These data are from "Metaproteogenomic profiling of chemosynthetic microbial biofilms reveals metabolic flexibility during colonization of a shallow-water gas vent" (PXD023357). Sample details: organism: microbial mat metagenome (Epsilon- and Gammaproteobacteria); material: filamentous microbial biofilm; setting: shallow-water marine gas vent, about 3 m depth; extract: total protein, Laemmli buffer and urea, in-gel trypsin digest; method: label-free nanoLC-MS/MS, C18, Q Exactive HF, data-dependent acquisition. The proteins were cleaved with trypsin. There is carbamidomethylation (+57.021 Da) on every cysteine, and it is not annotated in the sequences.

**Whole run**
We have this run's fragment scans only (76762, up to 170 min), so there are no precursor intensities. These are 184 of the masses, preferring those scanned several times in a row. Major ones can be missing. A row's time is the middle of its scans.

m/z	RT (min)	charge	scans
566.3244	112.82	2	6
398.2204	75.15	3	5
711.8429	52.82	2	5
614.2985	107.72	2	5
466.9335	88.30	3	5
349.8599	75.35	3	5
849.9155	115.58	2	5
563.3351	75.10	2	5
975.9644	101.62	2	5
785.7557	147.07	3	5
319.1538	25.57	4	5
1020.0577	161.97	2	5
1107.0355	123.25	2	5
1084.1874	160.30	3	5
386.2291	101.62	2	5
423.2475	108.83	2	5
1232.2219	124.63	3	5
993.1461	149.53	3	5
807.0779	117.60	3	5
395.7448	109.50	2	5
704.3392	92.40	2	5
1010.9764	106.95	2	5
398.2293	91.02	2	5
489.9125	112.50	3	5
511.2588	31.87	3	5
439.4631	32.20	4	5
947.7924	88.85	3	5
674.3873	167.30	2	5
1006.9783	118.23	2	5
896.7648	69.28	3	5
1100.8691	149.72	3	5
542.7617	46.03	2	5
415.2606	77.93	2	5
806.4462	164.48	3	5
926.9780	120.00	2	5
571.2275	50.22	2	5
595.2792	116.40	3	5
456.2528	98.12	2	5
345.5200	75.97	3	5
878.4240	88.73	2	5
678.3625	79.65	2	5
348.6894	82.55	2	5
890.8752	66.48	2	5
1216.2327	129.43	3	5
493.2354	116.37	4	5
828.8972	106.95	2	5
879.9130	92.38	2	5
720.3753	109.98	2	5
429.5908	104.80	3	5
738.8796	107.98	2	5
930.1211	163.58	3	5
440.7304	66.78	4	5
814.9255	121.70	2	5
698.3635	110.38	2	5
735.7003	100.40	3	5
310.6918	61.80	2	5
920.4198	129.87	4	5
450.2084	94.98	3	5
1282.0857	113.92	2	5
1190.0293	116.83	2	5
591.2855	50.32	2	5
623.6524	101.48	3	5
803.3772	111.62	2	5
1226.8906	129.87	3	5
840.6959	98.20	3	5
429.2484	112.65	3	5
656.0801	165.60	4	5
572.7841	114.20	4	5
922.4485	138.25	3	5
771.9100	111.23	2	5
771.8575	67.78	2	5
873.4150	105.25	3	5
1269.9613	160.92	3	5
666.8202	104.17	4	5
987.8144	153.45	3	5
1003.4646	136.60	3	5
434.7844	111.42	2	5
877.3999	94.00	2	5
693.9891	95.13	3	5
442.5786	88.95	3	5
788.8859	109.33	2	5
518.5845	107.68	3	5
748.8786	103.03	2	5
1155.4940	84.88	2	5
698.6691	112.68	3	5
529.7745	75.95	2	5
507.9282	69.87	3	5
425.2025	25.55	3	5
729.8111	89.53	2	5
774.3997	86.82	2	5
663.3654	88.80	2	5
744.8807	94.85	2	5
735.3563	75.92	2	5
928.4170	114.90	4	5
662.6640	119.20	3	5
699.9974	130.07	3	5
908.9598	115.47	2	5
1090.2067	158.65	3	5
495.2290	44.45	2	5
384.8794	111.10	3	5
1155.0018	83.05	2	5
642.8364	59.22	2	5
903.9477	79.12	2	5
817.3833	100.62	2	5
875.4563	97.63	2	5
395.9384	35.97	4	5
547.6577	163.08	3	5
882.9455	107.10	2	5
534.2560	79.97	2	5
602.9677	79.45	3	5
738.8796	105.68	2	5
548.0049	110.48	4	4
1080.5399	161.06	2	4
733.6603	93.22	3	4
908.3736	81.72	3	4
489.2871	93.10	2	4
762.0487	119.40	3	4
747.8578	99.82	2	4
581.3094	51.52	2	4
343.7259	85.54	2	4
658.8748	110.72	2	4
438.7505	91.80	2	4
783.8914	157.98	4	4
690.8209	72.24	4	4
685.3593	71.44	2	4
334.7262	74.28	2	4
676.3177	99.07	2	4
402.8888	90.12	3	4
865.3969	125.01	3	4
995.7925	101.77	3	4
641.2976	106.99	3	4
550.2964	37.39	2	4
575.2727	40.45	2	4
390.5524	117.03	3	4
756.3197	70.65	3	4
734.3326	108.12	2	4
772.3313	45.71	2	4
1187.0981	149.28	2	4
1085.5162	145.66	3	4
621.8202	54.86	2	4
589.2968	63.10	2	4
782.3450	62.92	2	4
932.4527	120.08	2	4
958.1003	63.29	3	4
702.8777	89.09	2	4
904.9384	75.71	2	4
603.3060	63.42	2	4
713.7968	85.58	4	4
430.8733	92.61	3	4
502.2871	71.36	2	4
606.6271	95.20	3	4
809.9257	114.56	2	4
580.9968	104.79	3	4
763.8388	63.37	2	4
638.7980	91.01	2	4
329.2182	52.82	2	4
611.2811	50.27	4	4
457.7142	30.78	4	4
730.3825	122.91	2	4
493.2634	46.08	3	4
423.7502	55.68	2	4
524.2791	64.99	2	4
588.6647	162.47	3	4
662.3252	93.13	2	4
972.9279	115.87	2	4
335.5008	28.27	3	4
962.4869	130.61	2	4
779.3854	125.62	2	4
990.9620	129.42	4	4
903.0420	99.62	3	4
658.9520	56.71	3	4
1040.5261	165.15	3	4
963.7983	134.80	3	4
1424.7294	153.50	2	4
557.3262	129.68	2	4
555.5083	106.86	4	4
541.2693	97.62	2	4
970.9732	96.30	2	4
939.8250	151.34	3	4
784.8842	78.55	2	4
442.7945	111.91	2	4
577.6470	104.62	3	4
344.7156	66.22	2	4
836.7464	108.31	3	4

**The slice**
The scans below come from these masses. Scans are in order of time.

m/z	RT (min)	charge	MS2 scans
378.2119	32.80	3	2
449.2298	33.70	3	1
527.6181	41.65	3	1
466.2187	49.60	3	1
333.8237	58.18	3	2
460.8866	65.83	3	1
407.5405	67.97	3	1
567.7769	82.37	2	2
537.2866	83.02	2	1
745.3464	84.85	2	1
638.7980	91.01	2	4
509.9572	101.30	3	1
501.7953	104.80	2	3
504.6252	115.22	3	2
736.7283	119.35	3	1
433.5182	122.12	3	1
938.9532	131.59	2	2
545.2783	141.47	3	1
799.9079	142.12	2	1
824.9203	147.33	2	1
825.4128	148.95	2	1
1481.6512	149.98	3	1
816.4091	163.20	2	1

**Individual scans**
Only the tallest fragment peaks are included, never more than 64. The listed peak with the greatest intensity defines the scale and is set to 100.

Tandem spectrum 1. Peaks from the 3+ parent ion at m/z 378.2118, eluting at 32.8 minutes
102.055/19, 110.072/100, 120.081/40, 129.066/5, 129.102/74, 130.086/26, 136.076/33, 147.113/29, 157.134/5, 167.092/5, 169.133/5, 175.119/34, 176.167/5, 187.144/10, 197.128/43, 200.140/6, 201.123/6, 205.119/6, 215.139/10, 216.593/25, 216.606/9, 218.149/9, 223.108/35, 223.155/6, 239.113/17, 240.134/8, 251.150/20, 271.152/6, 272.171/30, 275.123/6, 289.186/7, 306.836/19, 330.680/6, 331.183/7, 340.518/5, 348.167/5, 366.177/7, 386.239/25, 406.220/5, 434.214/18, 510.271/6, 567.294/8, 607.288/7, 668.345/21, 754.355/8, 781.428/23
Peak annotations: 110.072 imm(H); 197.128 b2-H2O; 175.119 y1; 272.171 y2; 781.428 y7; 668.345 y6; 306.836 y8 3+; 215.139 b2; 187.144 a2; 567.294 y5; 510.271 y9 2+; 205.119 y3 2+; 340.518 y9 3+
Match: ITHLTSAHPR, 0.95

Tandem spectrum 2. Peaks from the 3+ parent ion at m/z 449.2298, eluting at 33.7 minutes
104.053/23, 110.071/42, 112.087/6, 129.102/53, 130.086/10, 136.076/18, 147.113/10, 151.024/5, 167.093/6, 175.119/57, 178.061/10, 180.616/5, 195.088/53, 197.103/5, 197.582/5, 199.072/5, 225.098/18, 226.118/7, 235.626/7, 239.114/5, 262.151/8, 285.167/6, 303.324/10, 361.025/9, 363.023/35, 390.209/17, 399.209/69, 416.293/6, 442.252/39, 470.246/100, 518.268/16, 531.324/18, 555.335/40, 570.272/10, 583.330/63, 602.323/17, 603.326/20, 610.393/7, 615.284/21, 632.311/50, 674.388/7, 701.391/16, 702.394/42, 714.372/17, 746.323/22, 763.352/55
Peak annotations: 470.246 b4; 399.209 b3; 583.330 b5; 175.119 y1; 763.352 y6; 632.311 y5; 555.335 a5; 442.252 a4; 104.053 imm(M); 746.323 y6-NH3; 615.284 y5-NH3; 390.209 y3; 714.372 b6; 518.268 y4; 262.151 y2; 235.626 b4 2+; 112.087 imm(R-NH3); 285.167 b2
Match: RQNAIMNQQSR, 0.99

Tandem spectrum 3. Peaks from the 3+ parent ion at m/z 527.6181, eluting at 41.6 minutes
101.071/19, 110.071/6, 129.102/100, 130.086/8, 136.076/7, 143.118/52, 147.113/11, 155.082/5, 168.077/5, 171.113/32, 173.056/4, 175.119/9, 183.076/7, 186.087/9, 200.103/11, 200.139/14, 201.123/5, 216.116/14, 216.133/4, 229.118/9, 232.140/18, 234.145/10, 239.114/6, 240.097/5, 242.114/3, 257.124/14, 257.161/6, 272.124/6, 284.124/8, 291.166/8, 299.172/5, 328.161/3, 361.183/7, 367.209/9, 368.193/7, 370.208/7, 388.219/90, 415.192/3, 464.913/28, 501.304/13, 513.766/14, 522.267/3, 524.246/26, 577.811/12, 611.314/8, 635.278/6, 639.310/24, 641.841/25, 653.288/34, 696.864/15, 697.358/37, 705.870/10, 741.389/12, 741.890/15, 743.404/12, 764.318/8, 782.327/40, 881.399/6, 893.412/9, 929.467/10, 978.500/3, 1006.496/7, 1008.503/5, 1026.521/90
Peak annotations: 129.102 y1-H2O; 388.219 y4; 1026.521 y11; 143.118 a2; 697.358 y15-NH3 2+; 171.113 b2; 641.841 y14 2+; 101.071 imm(Q); 696.864 y15-H2O 2+; 741.890 y16 2+ iso1; 200.139 int(AK); 513.766 y11 2+; 257.124 int(AQG); 501.304 y5; 577.811 y12 2+; 741.389 y16 2+; 743.404 y8; 200.103 int(AQ); 147.113 y1; 929.467 y10; 705.870 y15 2+; 234.145 y2; 186.087 int(QG); 291.166 y3; 130.086 y1-NH3; 284.124 int(PGE); 370.208 y4-H2O; 257.161 int(GAK); 1008.503 y11-H2O; 299.172 b3; 155.082 int(PG); 216.133 y2-H2O; 242.114 int(PGS); 328.161 int(AQGA)
Match: VAQGAKPGEGGQLPGSK, 0.99

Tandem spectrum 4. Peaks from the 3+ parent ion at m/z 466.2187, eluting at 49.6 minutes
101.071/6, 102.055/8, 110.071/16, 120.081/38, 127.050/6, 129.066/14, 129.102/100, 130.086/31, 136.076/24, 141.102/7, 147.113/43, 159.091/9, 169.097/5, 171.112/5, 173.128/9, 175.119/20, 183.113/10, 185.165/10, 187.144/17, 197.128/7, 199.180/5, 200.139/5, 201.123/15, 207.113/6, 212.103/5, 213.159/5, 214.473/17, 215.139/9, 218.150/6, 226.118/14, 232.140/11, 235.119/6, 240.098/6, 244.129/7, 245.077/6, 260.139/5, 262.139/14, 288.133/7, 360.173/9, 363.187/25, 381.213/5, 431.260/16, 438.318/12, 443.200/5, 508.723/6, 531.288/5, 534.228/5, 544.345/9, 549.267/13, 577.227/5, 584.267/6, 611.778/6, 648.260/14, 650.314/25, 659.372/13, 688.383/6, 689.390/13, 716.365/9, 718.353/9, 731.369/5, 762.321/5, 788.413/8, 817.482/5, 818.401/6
Peak annotations: 129.102 y1-H2O; 147.113 y1; 130.086 y1-NH3; 363.187 y3; 650.314 y5; 648.260 b6; 129.066 b2; 262.139 y2; 549.267 y4; 159.091 imm(W); 102.055 imm(E); 244.129 y2-H2O; 584.267 b6-CH4SO; 101.071 a2; 508.723 b9-H2O 2+; 731.369 y6-H2O
Match: AGDKM[+15.9949]EVTWTDK, 0.99

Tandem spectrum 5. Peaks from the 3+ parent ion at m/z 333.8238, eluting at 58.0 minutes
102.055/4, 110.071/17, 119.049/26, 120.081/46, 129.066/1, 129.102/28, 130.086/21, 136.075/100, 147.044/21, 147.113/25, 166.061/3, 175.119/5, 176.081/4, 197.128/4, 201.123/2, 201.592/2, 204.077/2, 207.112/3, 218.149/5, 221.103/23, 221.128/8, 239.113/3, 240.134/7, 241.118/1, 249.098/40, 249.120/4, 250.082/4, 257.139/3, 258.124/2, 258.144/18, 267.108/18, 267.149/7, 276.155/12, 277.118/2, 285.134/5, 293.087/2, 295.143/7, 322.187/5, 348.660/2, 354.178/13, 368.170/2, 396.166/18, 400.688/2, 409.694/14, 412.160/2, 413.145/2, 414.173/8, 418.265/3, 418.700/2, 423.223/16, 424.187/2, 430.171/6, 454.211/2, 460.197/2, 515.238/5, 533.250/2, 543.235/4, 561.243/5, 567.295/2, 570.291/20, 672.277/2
Peak annotations: 136.075 imm(Y); 120.081 imm(F); 249.098 int(EH-H2O); 129.102 y1-H2O; 147.113 y1; 130.086 y1-NH3; 570.291 y4; 396.166 int(EHF-H2O); 267.108 int(EH); 258.144 y2-H2O; 110.071 imm(H); 423.223 y3; 409.694 y6-H2O 2+; 354.178 y5 2+; 276.155 y2; 414.173 int(EHF); 267.149 int(FF-CO); 295.143 int(FF); 430.171 b3; 285.134 int(HF); 561.243 int(EHFF); 102.055 imm(E); 239.113 int(EH-CO); 257.139 int(HF-CO); 277.118 int(FE); 418.700 y6 2+; 412.160 b3-H2O; 424.187 int(FFE)
Match: YEHFFEK, 0.99

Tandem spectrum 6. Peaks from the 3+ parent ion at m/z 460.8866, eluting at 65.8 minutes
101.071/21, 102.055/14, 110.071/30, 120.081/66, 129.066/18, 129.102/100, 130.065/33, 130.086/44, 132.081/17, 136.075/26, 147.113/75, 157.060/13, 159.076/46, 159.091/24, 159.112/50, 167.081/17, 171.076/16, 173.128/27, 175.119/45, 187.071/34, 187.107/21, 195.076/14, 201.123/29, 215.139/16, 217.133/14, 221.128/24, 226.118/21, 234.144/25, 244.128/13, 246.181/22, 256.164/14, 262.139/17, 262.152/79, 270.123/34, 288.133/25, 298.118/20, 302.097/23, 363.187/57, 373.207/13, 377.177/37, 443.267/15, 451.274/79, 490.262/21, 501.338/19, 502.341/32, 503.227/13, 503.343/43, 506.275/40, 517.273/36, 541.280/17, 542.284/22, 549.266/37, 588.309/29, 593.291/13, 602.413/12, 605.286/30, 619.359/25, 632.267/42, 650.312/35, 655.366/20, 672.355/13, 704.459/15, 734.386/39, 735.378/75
Relative to scan 4, the neutral mass is about 16.00 Da lighter. Shared peaks include scan 4's b2, y1, y2, y3, y4 and y5. Moved by the same mass: that scan's b6 to 632.267.
Peak annotations: 129.102 y1-H2O; 147.113 y1; 363.187 y3; 130.086 y1-NH3; 632.267 b6; 549.266 y4; 650.312 y5; 159.091 imm(W); 101.071 a2; 129.066 b2; 262.139 y2; 102.055 imm(E); 503.227 b5; 244.128 y2-H2O
Match: AGDKMEVTWTDK, 0.99

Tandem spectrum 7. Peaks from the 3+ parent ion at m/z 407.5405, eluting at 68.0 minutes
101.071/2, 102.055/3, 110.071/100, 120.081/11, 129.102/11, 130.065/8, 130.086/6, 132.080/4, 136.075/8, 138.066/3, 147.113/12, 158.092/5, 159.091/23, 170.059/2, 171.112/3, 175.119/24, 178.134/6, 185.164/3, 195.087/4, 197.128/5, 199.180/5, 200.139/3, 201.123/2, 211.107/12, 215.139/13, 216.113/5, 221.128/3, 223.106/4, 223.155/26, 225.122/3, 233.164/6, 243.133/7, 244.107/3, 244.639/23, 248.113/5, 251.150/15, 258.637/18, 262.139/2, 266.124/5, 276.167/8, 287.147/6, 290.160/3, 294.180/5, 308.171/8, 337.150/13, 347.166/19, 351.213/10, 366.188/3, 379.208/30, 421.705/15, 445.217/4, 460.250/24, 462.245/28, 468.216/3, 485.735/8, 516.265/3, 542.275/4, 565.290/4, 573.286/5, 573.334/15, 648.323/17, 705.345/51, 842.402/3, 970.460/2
Peak annotations: 110.071 imm(H); 705.345 y5; 379.208 b4; 462.245 y3; 223.155 a2; 175.119 y1; 159.091 imm(W); 258.637 b5 2+; 648.323 y4; 251.150 b2; 421.705 y6 2+; 351.213 a4; 308.171 b3; 276.167 y2; 485.735 y8 2+; 287.147 b6 2+; 158.092 y1-NH3; 266.124 int(GAH); 216.113 int(GW-CO); 573.286 b6; 195.087 int(HG); 542.275 y9 2+; 445.217 y3-NH3; 842.402 y6; 516.265 b5; 171.112 int(IG); 290.160 b3-H2O; 244.107 int(GW); 970.460 y8
Match: HIGAHGWWTR, 0.99

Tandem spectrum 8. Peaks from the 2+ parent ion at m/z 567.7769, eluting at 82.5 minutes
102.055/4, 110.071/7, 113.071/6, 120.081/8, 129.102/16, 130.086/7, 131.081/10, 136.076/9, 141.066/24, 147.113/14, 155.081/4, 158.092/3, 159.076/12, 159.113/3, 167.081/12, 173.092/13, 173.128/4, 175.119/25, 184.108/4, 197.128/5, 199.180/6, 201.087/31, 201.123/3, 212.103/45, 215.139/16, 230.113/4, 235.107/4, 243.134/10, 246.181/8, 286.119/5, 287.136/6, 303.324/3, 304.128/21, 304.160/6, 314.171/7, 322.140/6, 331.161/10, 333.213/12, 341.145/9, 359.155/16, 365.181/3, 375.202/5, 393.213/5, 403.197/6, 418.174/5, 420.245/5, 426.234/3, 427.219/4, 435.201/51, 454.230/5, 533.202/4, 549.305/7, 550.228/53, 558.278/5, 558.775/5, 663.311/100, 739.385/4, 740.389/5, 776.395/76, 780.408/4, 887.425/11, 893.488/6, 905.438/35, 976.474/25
Peak annotations: 663.311 y5; 776.395 y6; 550.228 y4; 435.201 y3; 212.103 b3-H2O; 905.438 y7; 201.087 int(AE); 976.474 y8; 175.119 y1; 141.066 b2-H2O; 359.155 b4; 215.139 int(EI-CO); 173.092 int(TA); 159.076 b2; 887.425 y7-H2O; 131.081 a2; 331.161 a4; 243.134 int(EI); 341.145 b4-H2O; 314.171 int(AEI); 304.160 y2; 287.136 y2-NH3; 558.775 precursor-H2O 2+; 454.230 b5-H2O; 418.174 y3-NH3; 102.055 imm(E); 155.081 int(TA-H2O); 533.202 y4-NH3; 230.113 b3; 158.092 y1-NH3
Match: GTAEIIDMER, 0.99

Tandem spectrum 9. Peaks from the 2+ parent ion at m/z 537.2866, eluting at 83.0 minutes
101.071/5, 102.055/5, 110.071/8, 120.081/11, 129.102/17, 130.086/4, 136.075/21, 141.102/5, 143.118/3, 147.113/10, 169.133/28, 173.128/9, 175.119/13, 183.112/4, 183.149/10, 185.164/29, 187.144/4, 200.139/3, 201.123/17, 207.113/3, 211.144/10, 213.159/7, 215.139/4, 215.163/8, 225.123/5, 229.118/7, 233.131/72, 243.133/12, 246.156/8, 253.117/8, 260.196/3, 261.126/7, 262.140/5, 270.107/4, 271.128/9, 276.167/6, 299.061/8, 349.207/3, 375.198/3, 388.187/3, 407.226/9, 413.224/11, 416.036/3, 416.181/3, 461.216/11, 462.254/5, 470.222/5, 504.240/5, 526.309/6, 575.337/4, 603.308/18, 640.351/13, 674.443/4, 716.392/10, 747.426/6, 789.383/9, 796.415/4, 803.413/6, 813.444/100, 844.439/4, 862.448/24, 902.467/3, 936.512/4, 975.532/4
Peak annotations: 813.444 y7; 233.131 a2; 603.308 y5; 175.119 y1; 716.392 y6; 407.226 y7 2+; 246.156 y2; 261.126 b2; 504.240 y4; 102.055 imm(E); 796.415 y7-NH3; 375.198 y3
Match: M[+15.9949]IPLVEEAR, 0.99

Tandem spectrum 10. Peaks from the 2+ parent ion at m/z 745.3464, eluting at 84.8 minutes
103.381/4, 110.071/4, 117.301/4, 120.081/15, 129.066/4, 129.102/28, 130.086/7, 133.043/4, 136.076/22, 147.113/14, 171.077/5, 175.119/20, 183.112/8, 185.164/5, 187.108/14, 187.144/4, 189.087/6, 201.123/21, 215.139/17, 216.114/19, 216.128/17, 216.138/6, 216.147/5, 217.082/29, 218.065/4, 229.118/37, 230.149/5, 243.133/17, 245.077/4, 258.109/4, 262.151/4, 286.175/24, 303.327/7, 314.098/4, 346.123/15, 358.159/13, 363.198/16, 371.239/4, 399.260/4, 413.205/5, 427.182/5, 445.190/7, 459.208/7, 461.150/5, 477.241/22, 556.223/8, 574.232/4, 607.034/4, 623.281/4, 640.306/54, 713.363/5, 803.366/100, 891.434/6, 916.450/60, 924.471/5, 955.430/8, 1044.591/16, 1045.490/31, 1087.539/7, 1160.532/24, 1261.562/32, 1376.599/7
Peak annotations: 803.366 y6; 916.450 y7; 640.306 y5; 229.118 b2; 1261.562 y10; 1045.490 y8; 217.082 int(DT); 1160.532 y9; 136.076 imm(Y); 477.241 y4; 201.123 a2; 175.119 y1; 215.139 int(EL-CO); 243.133 int(EL); 363.198 y3; 346.123 int(TDE); 358.159 int(DEL); 556.223 b5-H2O; 459.208 int(TDEL); 445.190 b4; 1376.599 y11; 189.087 int(TS); 171.077 int(TS-H2O); 427.182 b4-H2O; 461.150 int(DTDE); 245.077 int(DE); 623.281 y5-NH3; 574.232 b5; 262.151 y2
Match: LDTDELYYNTSR, 0.99

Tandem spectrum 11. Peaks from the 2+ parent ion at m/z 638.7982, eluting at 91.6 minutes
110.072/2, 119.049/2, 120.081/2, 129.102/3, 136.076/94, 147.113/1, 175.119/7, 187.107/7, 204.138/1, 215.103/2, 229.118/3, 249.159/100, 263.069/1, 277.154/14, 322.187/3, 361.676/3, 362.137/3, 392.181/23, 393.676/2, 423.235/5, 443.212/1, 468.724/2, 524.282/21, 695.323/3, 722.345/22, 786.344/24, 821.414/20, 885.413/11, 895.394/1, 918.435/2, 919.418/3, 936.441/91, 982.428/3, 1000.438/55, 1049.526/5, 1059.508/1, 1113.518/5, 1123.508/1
Peak annotations: 249.159 a2; 136.076 imm(Y); 936.441 y8-CH4SO; 1000.438 y8; 786.344 y6; 392.181 b3; 722.345 y6-CH4SO; 524.282 y4; 821.414 y7-CH4SO; 277.154 b2; 885.413 y7; 187.107 int(DV-CO); 175.119 y1; 423.235 y3; 1113.518 y9; 1049.526 y9-CH4SO; 982.428 y8-H2O; 362.137 int(DVM[+15.9949]); 361.676 y6-CH4SO 2+; 322.187 y2; 229.118 int(ID); 215.103 int(DV); 120.081 imm(F); 393.676 y6 2+; 443.212 y7 2+; 263.069 int(M[+15.9949]D)
Match: YIDVM[+15.9949]DTTFR, 0.99

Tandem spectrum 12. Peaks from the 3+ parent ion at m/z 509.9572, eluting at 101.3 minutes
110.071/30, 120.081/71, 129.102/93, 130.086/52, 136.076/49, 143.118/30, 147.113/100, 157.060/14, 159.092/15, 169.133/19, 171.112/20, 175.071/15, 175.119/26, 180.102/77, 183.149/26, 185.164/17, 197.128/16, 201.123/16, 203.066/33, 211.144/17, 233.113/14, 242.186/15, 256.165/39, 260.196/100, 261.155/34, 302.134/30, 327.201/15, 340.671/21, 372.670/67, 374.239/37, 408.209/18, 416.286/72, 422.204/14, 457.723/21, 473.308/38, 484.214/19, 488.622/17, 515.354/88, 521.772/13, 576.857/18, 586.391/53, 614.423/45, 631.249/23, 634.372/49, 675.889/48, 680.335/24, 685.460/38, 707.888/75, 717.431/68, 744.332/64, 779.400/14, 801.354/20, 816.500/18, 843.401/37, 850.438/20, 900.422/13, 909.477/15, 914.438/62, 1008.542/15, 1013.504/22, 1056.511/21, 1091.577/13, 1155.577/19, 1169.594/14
Peak annotations: 147.113 y1; 260.196 y2; 129.102 y1-H2O; 515.354 y5; 707.888 y13 2+; 416.286 y4; 372.670 b6 2+; 744.332 b6; 914.438 b8; 130.086 y1-NH3; 634.372 y12 2+; 675.889 y13-CH4SO 2+; 614.423 y6; 256.165 int(VVG); 685.460 y7; 843.401 b7; 143.118 int(VA-CO); 680.335 b6-CH4SO; 1013.504 b9; 457.723 b8 2+; 171.112 int(VA); 850.438 b8-CH4SO; 484.214 int(DRPD); 576.857 y11 2+; 488.622 precursor-CH4SO 3+; 197.128 b2-CH4SO; 327.201 int(AVVG); 242.186 y2-H2O; 422.204 b7 2+; 779.400 b7-CH4SO; 1169.594 b11
Match: LM[+15.9949]DRPDVAVVGVIK, 0.99

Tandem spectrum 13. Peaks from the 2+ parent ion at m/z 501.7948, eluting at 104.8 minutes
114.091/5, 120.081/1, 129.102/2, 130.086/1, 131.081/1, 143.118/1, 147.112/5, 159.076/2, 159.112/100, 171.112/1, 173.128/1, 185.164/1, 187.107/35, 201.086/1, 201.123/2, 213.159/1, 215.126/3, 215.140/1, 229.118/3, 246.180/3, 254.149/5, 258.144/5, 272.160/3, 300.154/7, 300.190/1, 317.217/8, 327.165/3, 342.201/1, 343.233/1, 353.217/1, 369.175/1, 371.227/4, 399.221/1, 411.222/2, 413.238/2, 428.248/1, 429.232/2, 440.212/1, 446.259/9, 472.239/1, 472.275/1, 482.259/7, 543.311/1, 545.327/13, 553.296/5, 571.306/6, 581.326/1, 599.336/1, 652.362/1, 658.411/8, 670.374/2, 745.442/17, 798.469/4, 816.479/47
Peak annotations: 159.112 a2; 816.479 y8; 187.107 b2; 745.442 y7; 545.327 y5; 446.259 y4; 317.217 y3; 658.411 y6; 300.154 int(VEA); 254.149 int(ASI-H2O); 258.144 b3; 147.112 y1; 371.227 int(VASI); 798.469 y8-H2O; 246.180 y2; 272.160 int(ASI); 229.118 int(VE); 327.165 b4-H2O; 201.123 int(SI); 413.238 int(IVEA); 129.102 y1-H2O; 159.076 int(AS); 429.232 y4-NH3; 428.248 y4-H2O; 143.118 int(VA-CO); 399.221 int(VEAV); 173.128 int(SI-CO); 131.081 int(AS-CO); 130.086 y1-NH3; 342.201 int(IVE); 171.112 int(VA); 213.159 int(IV); 201.086 int(EA); 300.190 y3-NH3; 185.164 int(IV-CO)
Match: SVASIVEAVK, 0.99

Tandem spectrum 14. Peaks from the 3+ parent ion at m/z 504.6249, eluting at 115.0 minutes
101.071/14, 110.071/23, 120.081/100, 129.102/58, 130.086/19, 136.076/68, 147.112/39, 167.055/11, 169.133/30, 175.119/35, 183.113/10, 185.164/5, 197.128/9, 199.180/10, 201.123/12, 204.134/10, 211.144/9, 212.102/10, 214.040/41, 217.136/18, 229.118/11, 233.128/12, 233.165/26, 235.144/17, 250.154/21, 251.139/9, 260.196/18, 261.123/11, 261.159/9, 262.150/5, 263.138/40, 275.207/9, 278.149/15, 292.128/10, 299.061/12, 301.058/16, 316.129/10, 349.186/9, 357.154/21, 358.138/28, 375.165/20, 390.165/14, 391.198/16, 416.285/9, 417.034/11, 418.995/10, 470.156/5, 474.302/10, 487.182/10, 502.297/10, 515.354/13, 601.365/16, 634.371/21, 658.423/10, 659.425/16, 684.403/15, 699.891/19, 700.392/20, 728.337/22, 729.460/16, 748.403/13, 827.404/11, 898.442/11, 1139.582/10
Compared with scan 12, this peptide measures about 16.00 Da lighter. Shared peaks include that scan's y1, y2, y4, y5 and y12 2+. Moved by the same mass, divided by the ion's charge: that scan's b6 to 728.337, b7 to 827.404, b8 to 898.442, y13 2+ to 699.891.
Peak annotations: 129.102 y1-H2O; 147.112 y1; 728.337 b6; 634.371 y12 2+; 700.392 y13 2+ iso1; 699.891 y13 2+; 130.086 y1-NH3; 260.196 y2; 217.136 a2; 515.354 y5; 827.404 b7; 898.442 b8; 416.285 y4
Match: LMDRPDVAVVGVIK, 0.99

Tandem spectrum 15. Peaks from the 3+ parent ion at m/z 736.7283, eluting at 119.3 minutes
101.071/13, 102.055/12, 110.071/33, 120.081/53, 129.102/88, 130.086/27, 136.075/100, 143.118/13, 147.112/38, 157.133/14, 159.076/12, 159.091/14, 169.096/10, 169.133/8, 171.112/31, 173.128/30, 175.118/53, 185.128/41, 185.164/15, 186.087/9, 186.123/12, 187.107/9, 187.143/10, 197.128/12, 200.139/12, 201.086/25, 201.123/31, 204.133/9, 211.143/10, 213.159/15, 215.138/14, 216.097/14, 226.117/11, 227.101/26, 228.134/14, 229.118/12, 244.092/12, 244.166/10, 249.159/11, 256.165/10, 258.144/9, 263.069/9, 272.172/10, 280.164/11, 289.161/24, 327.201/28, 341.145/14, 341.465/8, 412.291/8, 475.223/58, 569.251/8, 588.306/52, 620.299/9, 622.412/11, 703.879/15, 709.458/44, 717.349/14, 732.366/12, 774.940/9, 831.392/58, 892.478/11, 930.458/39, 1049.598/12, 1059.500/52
Peak annotations: 475.223 y4; 831.392 y7; 175.118 y1; 588.306 y5; 1059.500 y9; 709.458 b7; 930.458 y8; 289.161 y2; 717.349 y6; 341.145 int(PEN); 1049.598 b10; 102.055 imm(E); 569.251 int(PENVE); 412.291 b4
Match: IKVAPSLPENVEVNELGENR picked at isotope +1, 0.98

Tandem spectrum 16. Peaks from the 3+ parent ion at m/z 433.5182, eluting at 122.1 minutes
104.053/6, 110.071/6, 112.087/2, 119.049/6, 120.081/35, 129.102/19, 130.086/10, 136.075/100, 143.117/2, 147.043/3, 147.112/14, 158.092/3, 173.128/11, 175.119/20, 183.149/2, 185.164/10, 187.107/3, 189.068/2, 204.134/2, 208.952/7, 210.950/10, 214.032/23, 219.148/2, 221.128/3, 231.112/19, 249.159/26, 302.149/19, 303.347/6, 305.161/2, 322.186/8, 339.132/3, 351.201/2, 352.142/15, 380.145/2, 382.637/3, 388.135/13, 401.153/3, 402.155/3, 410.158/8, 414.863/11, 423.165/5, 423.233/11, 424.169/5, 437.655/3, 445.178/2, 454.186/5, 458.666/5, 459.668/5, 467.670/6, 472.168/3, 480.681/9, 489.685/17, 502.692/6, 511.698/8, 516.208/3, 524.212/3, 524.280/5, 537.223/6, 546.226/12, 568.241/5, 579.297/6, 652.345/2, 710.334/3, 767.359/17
Relative to scan 11, this peptide measures about 21.95 Da heavier. Recurring here: that scan's y1, y2, y3 and y4. Shifted by that mass, divided by the ion's charge: that scan's y7 2+ to 454.186.
Peak annotations: 136.075 imm(Y); 120.081 imm(F); 249.159 a2; 175.119 y1; 423.233 y3; 511.698 y8 2+; 322.186 y2; 104.053 imm(M); 502.692 y8-H2O 2+; 568.241 y9 2+; 524.280 y4; 454.186 y7 2+; 339.132 y5 2+; 158.092 y1-NH3; 445.178 y7-H2O 2+; 112.087 imm(R-NH3); 305.161 y2-NH3
Match: YIDVMDTTFR with a calcium ion in place of two protons (+37.947 Da); the site is not settled, 0.90

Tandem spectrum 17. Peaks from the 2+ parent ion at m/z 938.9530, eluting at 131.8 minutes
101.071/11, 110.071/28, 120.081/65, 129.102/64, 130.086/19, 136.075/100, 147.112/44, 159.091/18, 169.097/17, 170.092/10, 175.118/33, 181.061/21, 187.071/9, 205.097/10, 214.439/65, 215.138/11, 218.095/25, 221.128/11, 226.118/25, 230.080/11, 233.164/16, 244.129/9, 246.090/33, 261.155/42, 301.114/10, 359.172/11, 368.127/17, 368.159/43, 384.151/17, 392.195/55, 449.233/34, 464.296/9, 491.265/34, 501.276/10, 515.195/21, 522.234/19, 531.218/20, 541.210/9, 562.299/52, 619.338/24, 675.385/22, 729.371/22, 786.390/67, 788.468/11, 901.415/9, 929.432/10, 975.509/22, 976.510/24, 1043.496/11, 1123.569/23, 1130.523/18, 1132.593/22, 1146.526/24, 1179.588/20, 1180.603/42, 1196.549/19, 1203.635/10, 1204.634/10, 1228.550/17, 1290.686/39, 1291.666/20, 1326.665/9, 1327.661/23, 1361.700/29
Peak annotations: 136.075 imm(Y); 120.081 imm(F); 129.102 y1-H2O; 392.195 y3; 562.299 y5; 147.112 y1; 368.159 b3; 261.155 y2; 491.265 y4; 246.090 int(MN); 1361.700 y13; 218.095 int(MN-CO); 675.385 y6; 1132.593 y10; 515.195 b4; 130.086 y1-NH3; 522.234 b5-CH4SO; 368.127 int(GYM[+15.9949]); 788.468 y7; 1204.634 y11 iso1; 1203.635 y11; 205.097 b2; 244.129 y2-NH3
Match: FGYM[+15.9949]ASANTELIAVMNK picked at isotope +1, 0.99

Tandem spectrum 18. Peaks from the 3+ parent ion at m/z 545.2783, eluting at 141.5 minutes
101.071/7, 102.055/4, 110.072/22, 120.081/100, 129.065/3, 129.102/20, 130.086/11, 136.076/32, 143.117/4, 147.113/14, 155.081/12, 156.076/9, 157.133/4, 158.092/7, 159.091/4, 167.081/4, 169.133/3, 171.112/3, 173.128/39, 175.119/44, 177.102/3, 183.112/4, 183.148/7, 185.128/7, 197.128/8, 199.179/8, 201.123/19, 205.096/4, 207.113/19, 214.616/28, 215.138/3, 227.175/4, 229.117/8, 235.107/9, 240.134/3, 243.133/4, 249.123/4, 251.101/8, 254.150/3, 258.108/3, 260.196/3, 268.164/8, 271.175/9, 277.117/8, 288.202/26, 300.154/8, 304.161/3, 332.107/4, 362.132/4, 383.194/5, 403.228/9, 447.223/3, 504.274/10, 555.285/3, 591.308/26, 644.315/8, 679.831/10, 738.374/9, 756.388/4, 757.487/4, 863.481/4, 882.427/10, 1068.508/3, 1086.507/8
Peak annotations: 120.081 imm(F); 175.119 y1; 173.128 a2; 591.308 y5; 201.123 b2; 207.113 int(SF-CO); 504.274 y4; 882.427 y8; 235.107 int(SF); 738.374 y6; 403.228 y3; 1086.507 y10; 229.117 int(VE); 158.092 y1-NH3; 183.112 b2-H2O; 205.096 int(GF); 143.117 int(IG-CO); 102.055 imm(E); 177.102 int(GF-CO); 304.161 y2; 171.112 int(IG); 1068.508 y10-H2O
Match: TVSFIGFGSFSTVER, 0.99

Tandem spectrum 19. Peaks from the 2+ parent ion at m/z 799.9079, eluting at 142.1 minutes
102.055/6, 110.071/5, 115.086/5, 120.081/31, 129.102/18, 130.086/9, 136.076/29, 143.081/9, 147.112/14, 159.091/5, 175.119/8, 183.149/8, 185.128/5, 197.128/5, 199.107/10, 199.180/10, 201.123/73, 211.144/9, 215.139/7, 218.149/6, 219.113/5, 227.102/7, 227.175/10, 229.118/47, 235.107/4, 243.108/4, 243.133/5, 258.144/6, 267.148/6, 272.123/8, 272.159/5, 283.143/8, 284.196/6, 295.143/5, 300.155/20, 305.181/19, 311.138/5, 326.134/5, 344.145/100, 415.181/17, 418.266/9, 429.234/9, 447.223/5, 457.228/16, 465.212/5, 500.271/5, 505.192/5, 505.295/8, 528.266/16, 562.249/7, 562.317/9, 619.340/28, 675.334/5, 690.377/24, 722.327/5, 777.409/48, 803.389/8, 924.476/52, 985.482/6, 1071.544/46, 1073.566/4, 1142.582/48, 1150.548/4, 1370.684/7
Peak annotations: 344.145 b3; 201.123 a2; 924.476 y10; 777.409 y9; 1142.582 y12; 229.118 b2; 1071.544 y11; 120.081 imm(F); 619.340 y7; 690.377 y8; 300.155 int(DIA); 305.181 y3; 129.102 y1-H2O; 528.266 b5; 457.228 b4; 147.112 y1; 429.234 a4; 130.086 y1-NH3; 418.266 y4; 562.317 y6; 505.295 y5; 1370.684 y14; 218.149 y2; 258.144 int(GSI); 267.148 int(FF-CO); 447.223 int(DIAF); 219.113 int(AF); 295.143 int(FF); 675.334 b6; 272.159 int(ISA); 326.134 b3-H2O; 185.128 int(IA); 500.271 a5; 235.107 int(FS)
Match: DIDIAFFSAGGSISAK, 0.99

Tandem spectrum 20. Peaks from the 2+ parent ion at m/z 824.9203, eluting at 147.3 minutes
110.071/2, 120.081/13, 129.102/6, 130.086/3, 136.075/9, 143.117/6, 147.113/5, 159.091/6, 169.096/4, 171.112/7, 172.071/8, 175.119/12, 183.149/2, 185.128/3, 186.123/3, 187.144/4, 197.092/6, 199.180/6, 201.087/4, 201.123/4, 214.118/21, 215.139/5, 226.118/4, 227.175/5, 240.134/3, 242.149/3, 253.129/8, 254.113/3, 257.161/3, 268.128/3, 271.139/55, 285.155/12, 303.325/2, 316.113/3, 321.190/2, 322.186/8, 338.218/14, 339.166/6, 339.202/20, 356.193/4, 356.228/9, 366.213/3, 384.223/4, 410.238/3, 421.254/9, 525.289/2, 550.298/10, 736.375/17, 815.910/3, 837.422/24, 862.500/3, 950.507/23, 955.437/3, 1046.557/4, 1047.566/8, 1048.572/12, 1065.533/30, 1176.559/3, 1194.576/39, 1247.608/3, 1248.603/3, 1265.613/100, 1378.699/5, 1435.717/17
Peak annotations: 1265.613 y10; 271.139 b3; 1194.576 y9; 1065.533 y8; 837.422 y6; 950.507 y7; 214.118 b2; 1435.717 y12; 736.375 y5; 120.081 imm(F); 175.119 y1; 285.155 int(NGI); 550.298 y4; 356.228 a4; 421.254 y3; 253.129 b3-H2O; 172.071 int(NG); 322.186 y2; 171.112 int(GI); 143.117 int(GI-CO); 197.092 b2-NH3; 159.091 imm(W); 215.139 int(LT); 1378.699 y11; 356.193 int(NGIA); 187.144 int(LT-CO); 384.223 b4; 201.087 int(AE); 1176.559 y9-H2O; 316.113 int(AED); 366.213 b4-H2O; 254.113 b3-NH3; 185.128 int(IA); 1248.603 y10-H2O iso1; 186.123 a2; 242.149 int(GIA); 815.910 precursor-H2O 2+; 1247.608 y10-H2O
Match: VNGIAEDLTWEVFR, 0.99

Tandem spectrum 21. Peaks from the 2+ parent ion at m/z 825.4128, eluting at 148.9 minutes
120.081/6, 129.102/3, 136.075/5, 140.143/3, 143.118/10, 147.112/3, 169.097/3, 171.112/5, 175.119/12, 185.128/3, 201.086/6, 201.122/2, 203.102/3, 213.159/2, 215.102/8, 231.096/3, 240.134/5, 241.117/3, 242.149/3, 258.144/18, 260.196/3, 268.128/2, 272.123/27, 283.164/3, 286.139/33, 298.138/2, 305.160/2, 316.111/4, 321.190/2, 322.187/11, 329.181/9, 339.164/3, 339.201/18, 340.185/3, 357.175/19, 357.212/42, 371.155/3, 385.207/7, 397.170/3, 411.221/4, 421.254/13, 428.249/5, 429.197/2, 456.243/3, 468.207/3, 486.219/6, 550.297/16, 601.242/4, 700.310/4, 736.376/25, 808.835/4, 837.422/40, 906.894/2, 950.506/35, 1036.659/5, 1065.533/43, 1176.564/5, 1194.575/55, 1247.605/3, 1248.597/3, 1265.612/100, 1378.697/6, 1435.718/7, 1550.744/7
Relative to scan 20, this peptide measures about 0.98 Da heavier. Shared peaks include that scan's y5, y6, y7, y8, y9, y10, y11 and y12. Moved by the same mass: scan 20's b2 to 215.102, b3 to 272.123, b4 to 385.207.
Peak annotations: 1265.612 y10; 1194.575 y9; 1065.533 y8; 357.212 a4; 837.422 y6; 950.506 y7; 286.139 int(N[+0.9840]GI); 272.123 b3; 736.376 y5; 357.175 int(N[+0.9840]GIA); 550.297 y4; 421.254 y3; 175.119 y1; 322.187 y2; 143.118 int(GI-CO); 215.102 b2; 385.207 b4; 1435.718 y12; 1550.744 y13; 120.081 imm(F); 201.086 int(AE); 1378.697 y11; 428.249 a5; 171.112 int(GI); 1176.564 y9-H2O; 316.111 int(AED); 700.310 b7; 185.128 int(IA); 1248.597 y10-NH3; 456.243 b5; 1247.605 y10-H2O; 242.149 int(GIA); 429.197 int(IAED); 305.160 y2-NH3
Match: VN[+0.9840]GIAEDLTWEVFR, 0.99

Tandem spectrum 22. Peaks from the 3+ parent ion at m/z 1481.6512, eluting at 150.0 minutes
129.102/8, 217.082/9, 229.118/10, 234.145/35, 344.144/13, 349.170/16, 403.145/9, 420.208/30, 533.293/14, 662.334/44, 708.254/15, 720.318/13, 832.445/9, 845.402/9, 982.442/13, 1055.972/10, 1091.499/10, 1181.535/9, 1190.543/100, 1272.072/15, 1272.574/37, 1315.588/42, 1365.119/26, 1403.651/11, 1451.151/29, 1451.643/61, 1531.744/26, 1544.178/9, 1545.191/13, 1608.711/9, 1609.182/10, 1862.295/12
Peak annotations: 1190.543 y22 2+; 1451.643 y27 2+ iso1; 662.334 y6; 1315.588 y24 2+; 1272.574 y23 2+ iso1; 234.145 y2; 420.208 y4; 1451.151 y27 2+; 1531.744 y14; 1365.119 y25 2+; 349.170 y3; 1272.072 y23 2+; 533.293 y5; 982.442 y18 2+; 344.144 b3; 720.318 b7; 1862.295 y33 2+; 1403.651 y13; 1091.499 y20 2+; 229.118 b2; 1055.972 y19 2+; 217.082 int(DT); 1544.178 y28 2+; 832.445 y8; 1181.535 y22-H2O 2+; 403.145 int(DDTA); 129.102 y1-H2O
Match: LDDTAGFM[+15.9949]M[+15.9949]VDQWGDVSYPTAFGMEDKSPEEEAVELADSK, 0.60 / LDDTAGFM[+15.9949]MVEEWGDVSYPTAFGMEDKSPEEEAVELADSK picked at isotope +1, 0.25
The evidence is split between these peptides.

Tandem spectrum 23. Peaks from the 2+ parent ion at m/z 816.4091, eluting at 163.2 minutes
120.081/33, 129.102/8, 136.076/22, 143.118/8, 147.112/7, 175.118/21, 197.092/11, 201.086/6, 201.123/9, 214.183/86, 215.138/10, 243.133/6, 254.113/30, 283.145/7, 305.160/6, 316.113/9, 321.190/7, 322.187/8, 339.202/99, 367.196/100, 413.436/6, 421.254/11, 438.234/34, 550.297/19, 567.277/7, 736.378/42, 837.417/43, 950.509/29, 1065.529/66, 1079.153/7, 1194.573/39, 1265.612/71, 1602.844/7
Compared with scan 20, the neutral mass is about 17.02 Da lighter. Recurring here: that scan's y3, y4, y5, y6, y7, y8, y9 and y10. Moved by the same mass: that scan's b2 to 197.092, b3 to 254.113, b4 to 367.196.
Peak annotations: 367.196 b4; 339.202 a4; 1265.612 y10; 1065.529 y8; 837.417 y6; 736.378 y5; 1194.573 y9; 438.234 b5; 120.081 imm(F); 254.113 b3; 950.509 y7; 175.118 y1; 550.297 y4; 197.092 b2; 421.254 y3; 215.138 int(LT); 316.113 int(AED); 322.187 y2; 567.277 b6; 305.160 y2-NH3; 201.086 int(AE)
Match: VN[-17.0265]GIAEDLTWEVFR, 0.70

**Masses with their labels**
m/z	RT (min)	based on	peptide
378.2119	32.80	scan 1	ITHLTSAHPR
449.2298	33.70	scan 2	RQNAIMNQQSR
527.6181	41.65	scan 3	VAQGAKPGEGGQLPGSK
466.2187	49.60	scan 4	AGDKM[+15.9949]EVTWTDK
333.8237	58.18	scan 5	YEHFFEK
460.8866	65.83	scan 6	AGDKMEVTWTDK
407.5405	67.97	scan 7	HIGAHGWWTR
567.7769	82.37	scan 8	GTAEIIDMER
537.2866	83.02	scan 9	M[+15.9949]IPLVEEAR
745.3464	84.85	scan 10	LDTDELYYNTSR
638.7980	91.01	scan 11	YIDVM[+15.9949]DTTFR
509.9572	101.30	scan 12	LM[+15.9949]DRPDVAVVGVIK
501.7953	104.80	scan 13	SVASIVEAVK
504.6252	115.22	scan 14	LMDRPDVAVVGVIK
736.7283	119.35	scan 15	IKVAPSLPENVEVNELGENR picked at isotope +1
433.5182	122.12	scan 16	YIDVMDTTFR and a calcium ion in place of two protons (+37.947 Da), position not fixed by the fragments
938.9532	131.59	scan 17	FGYM[+15.9949]ASANTELIAVMNK picked at isotope +1
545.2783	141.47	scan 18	TVSFIGFGSFSTVER
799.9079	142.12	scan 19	DIDIAFFSAGGSISAK
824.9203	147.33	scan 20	VNGIAEDLTWEVFR
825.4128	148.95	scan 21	VN[+0.9840]GIAEDLTWEVFR
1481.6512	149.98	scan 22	LDDTAGFM[+15.9949]M[+15.9949]VDQWGDVSYPTAFGMEDKSPEEEAVELADSK (uncertain)
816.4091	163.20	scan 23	VN[-17.0265]GIAEDLTWEVFR (uncertain)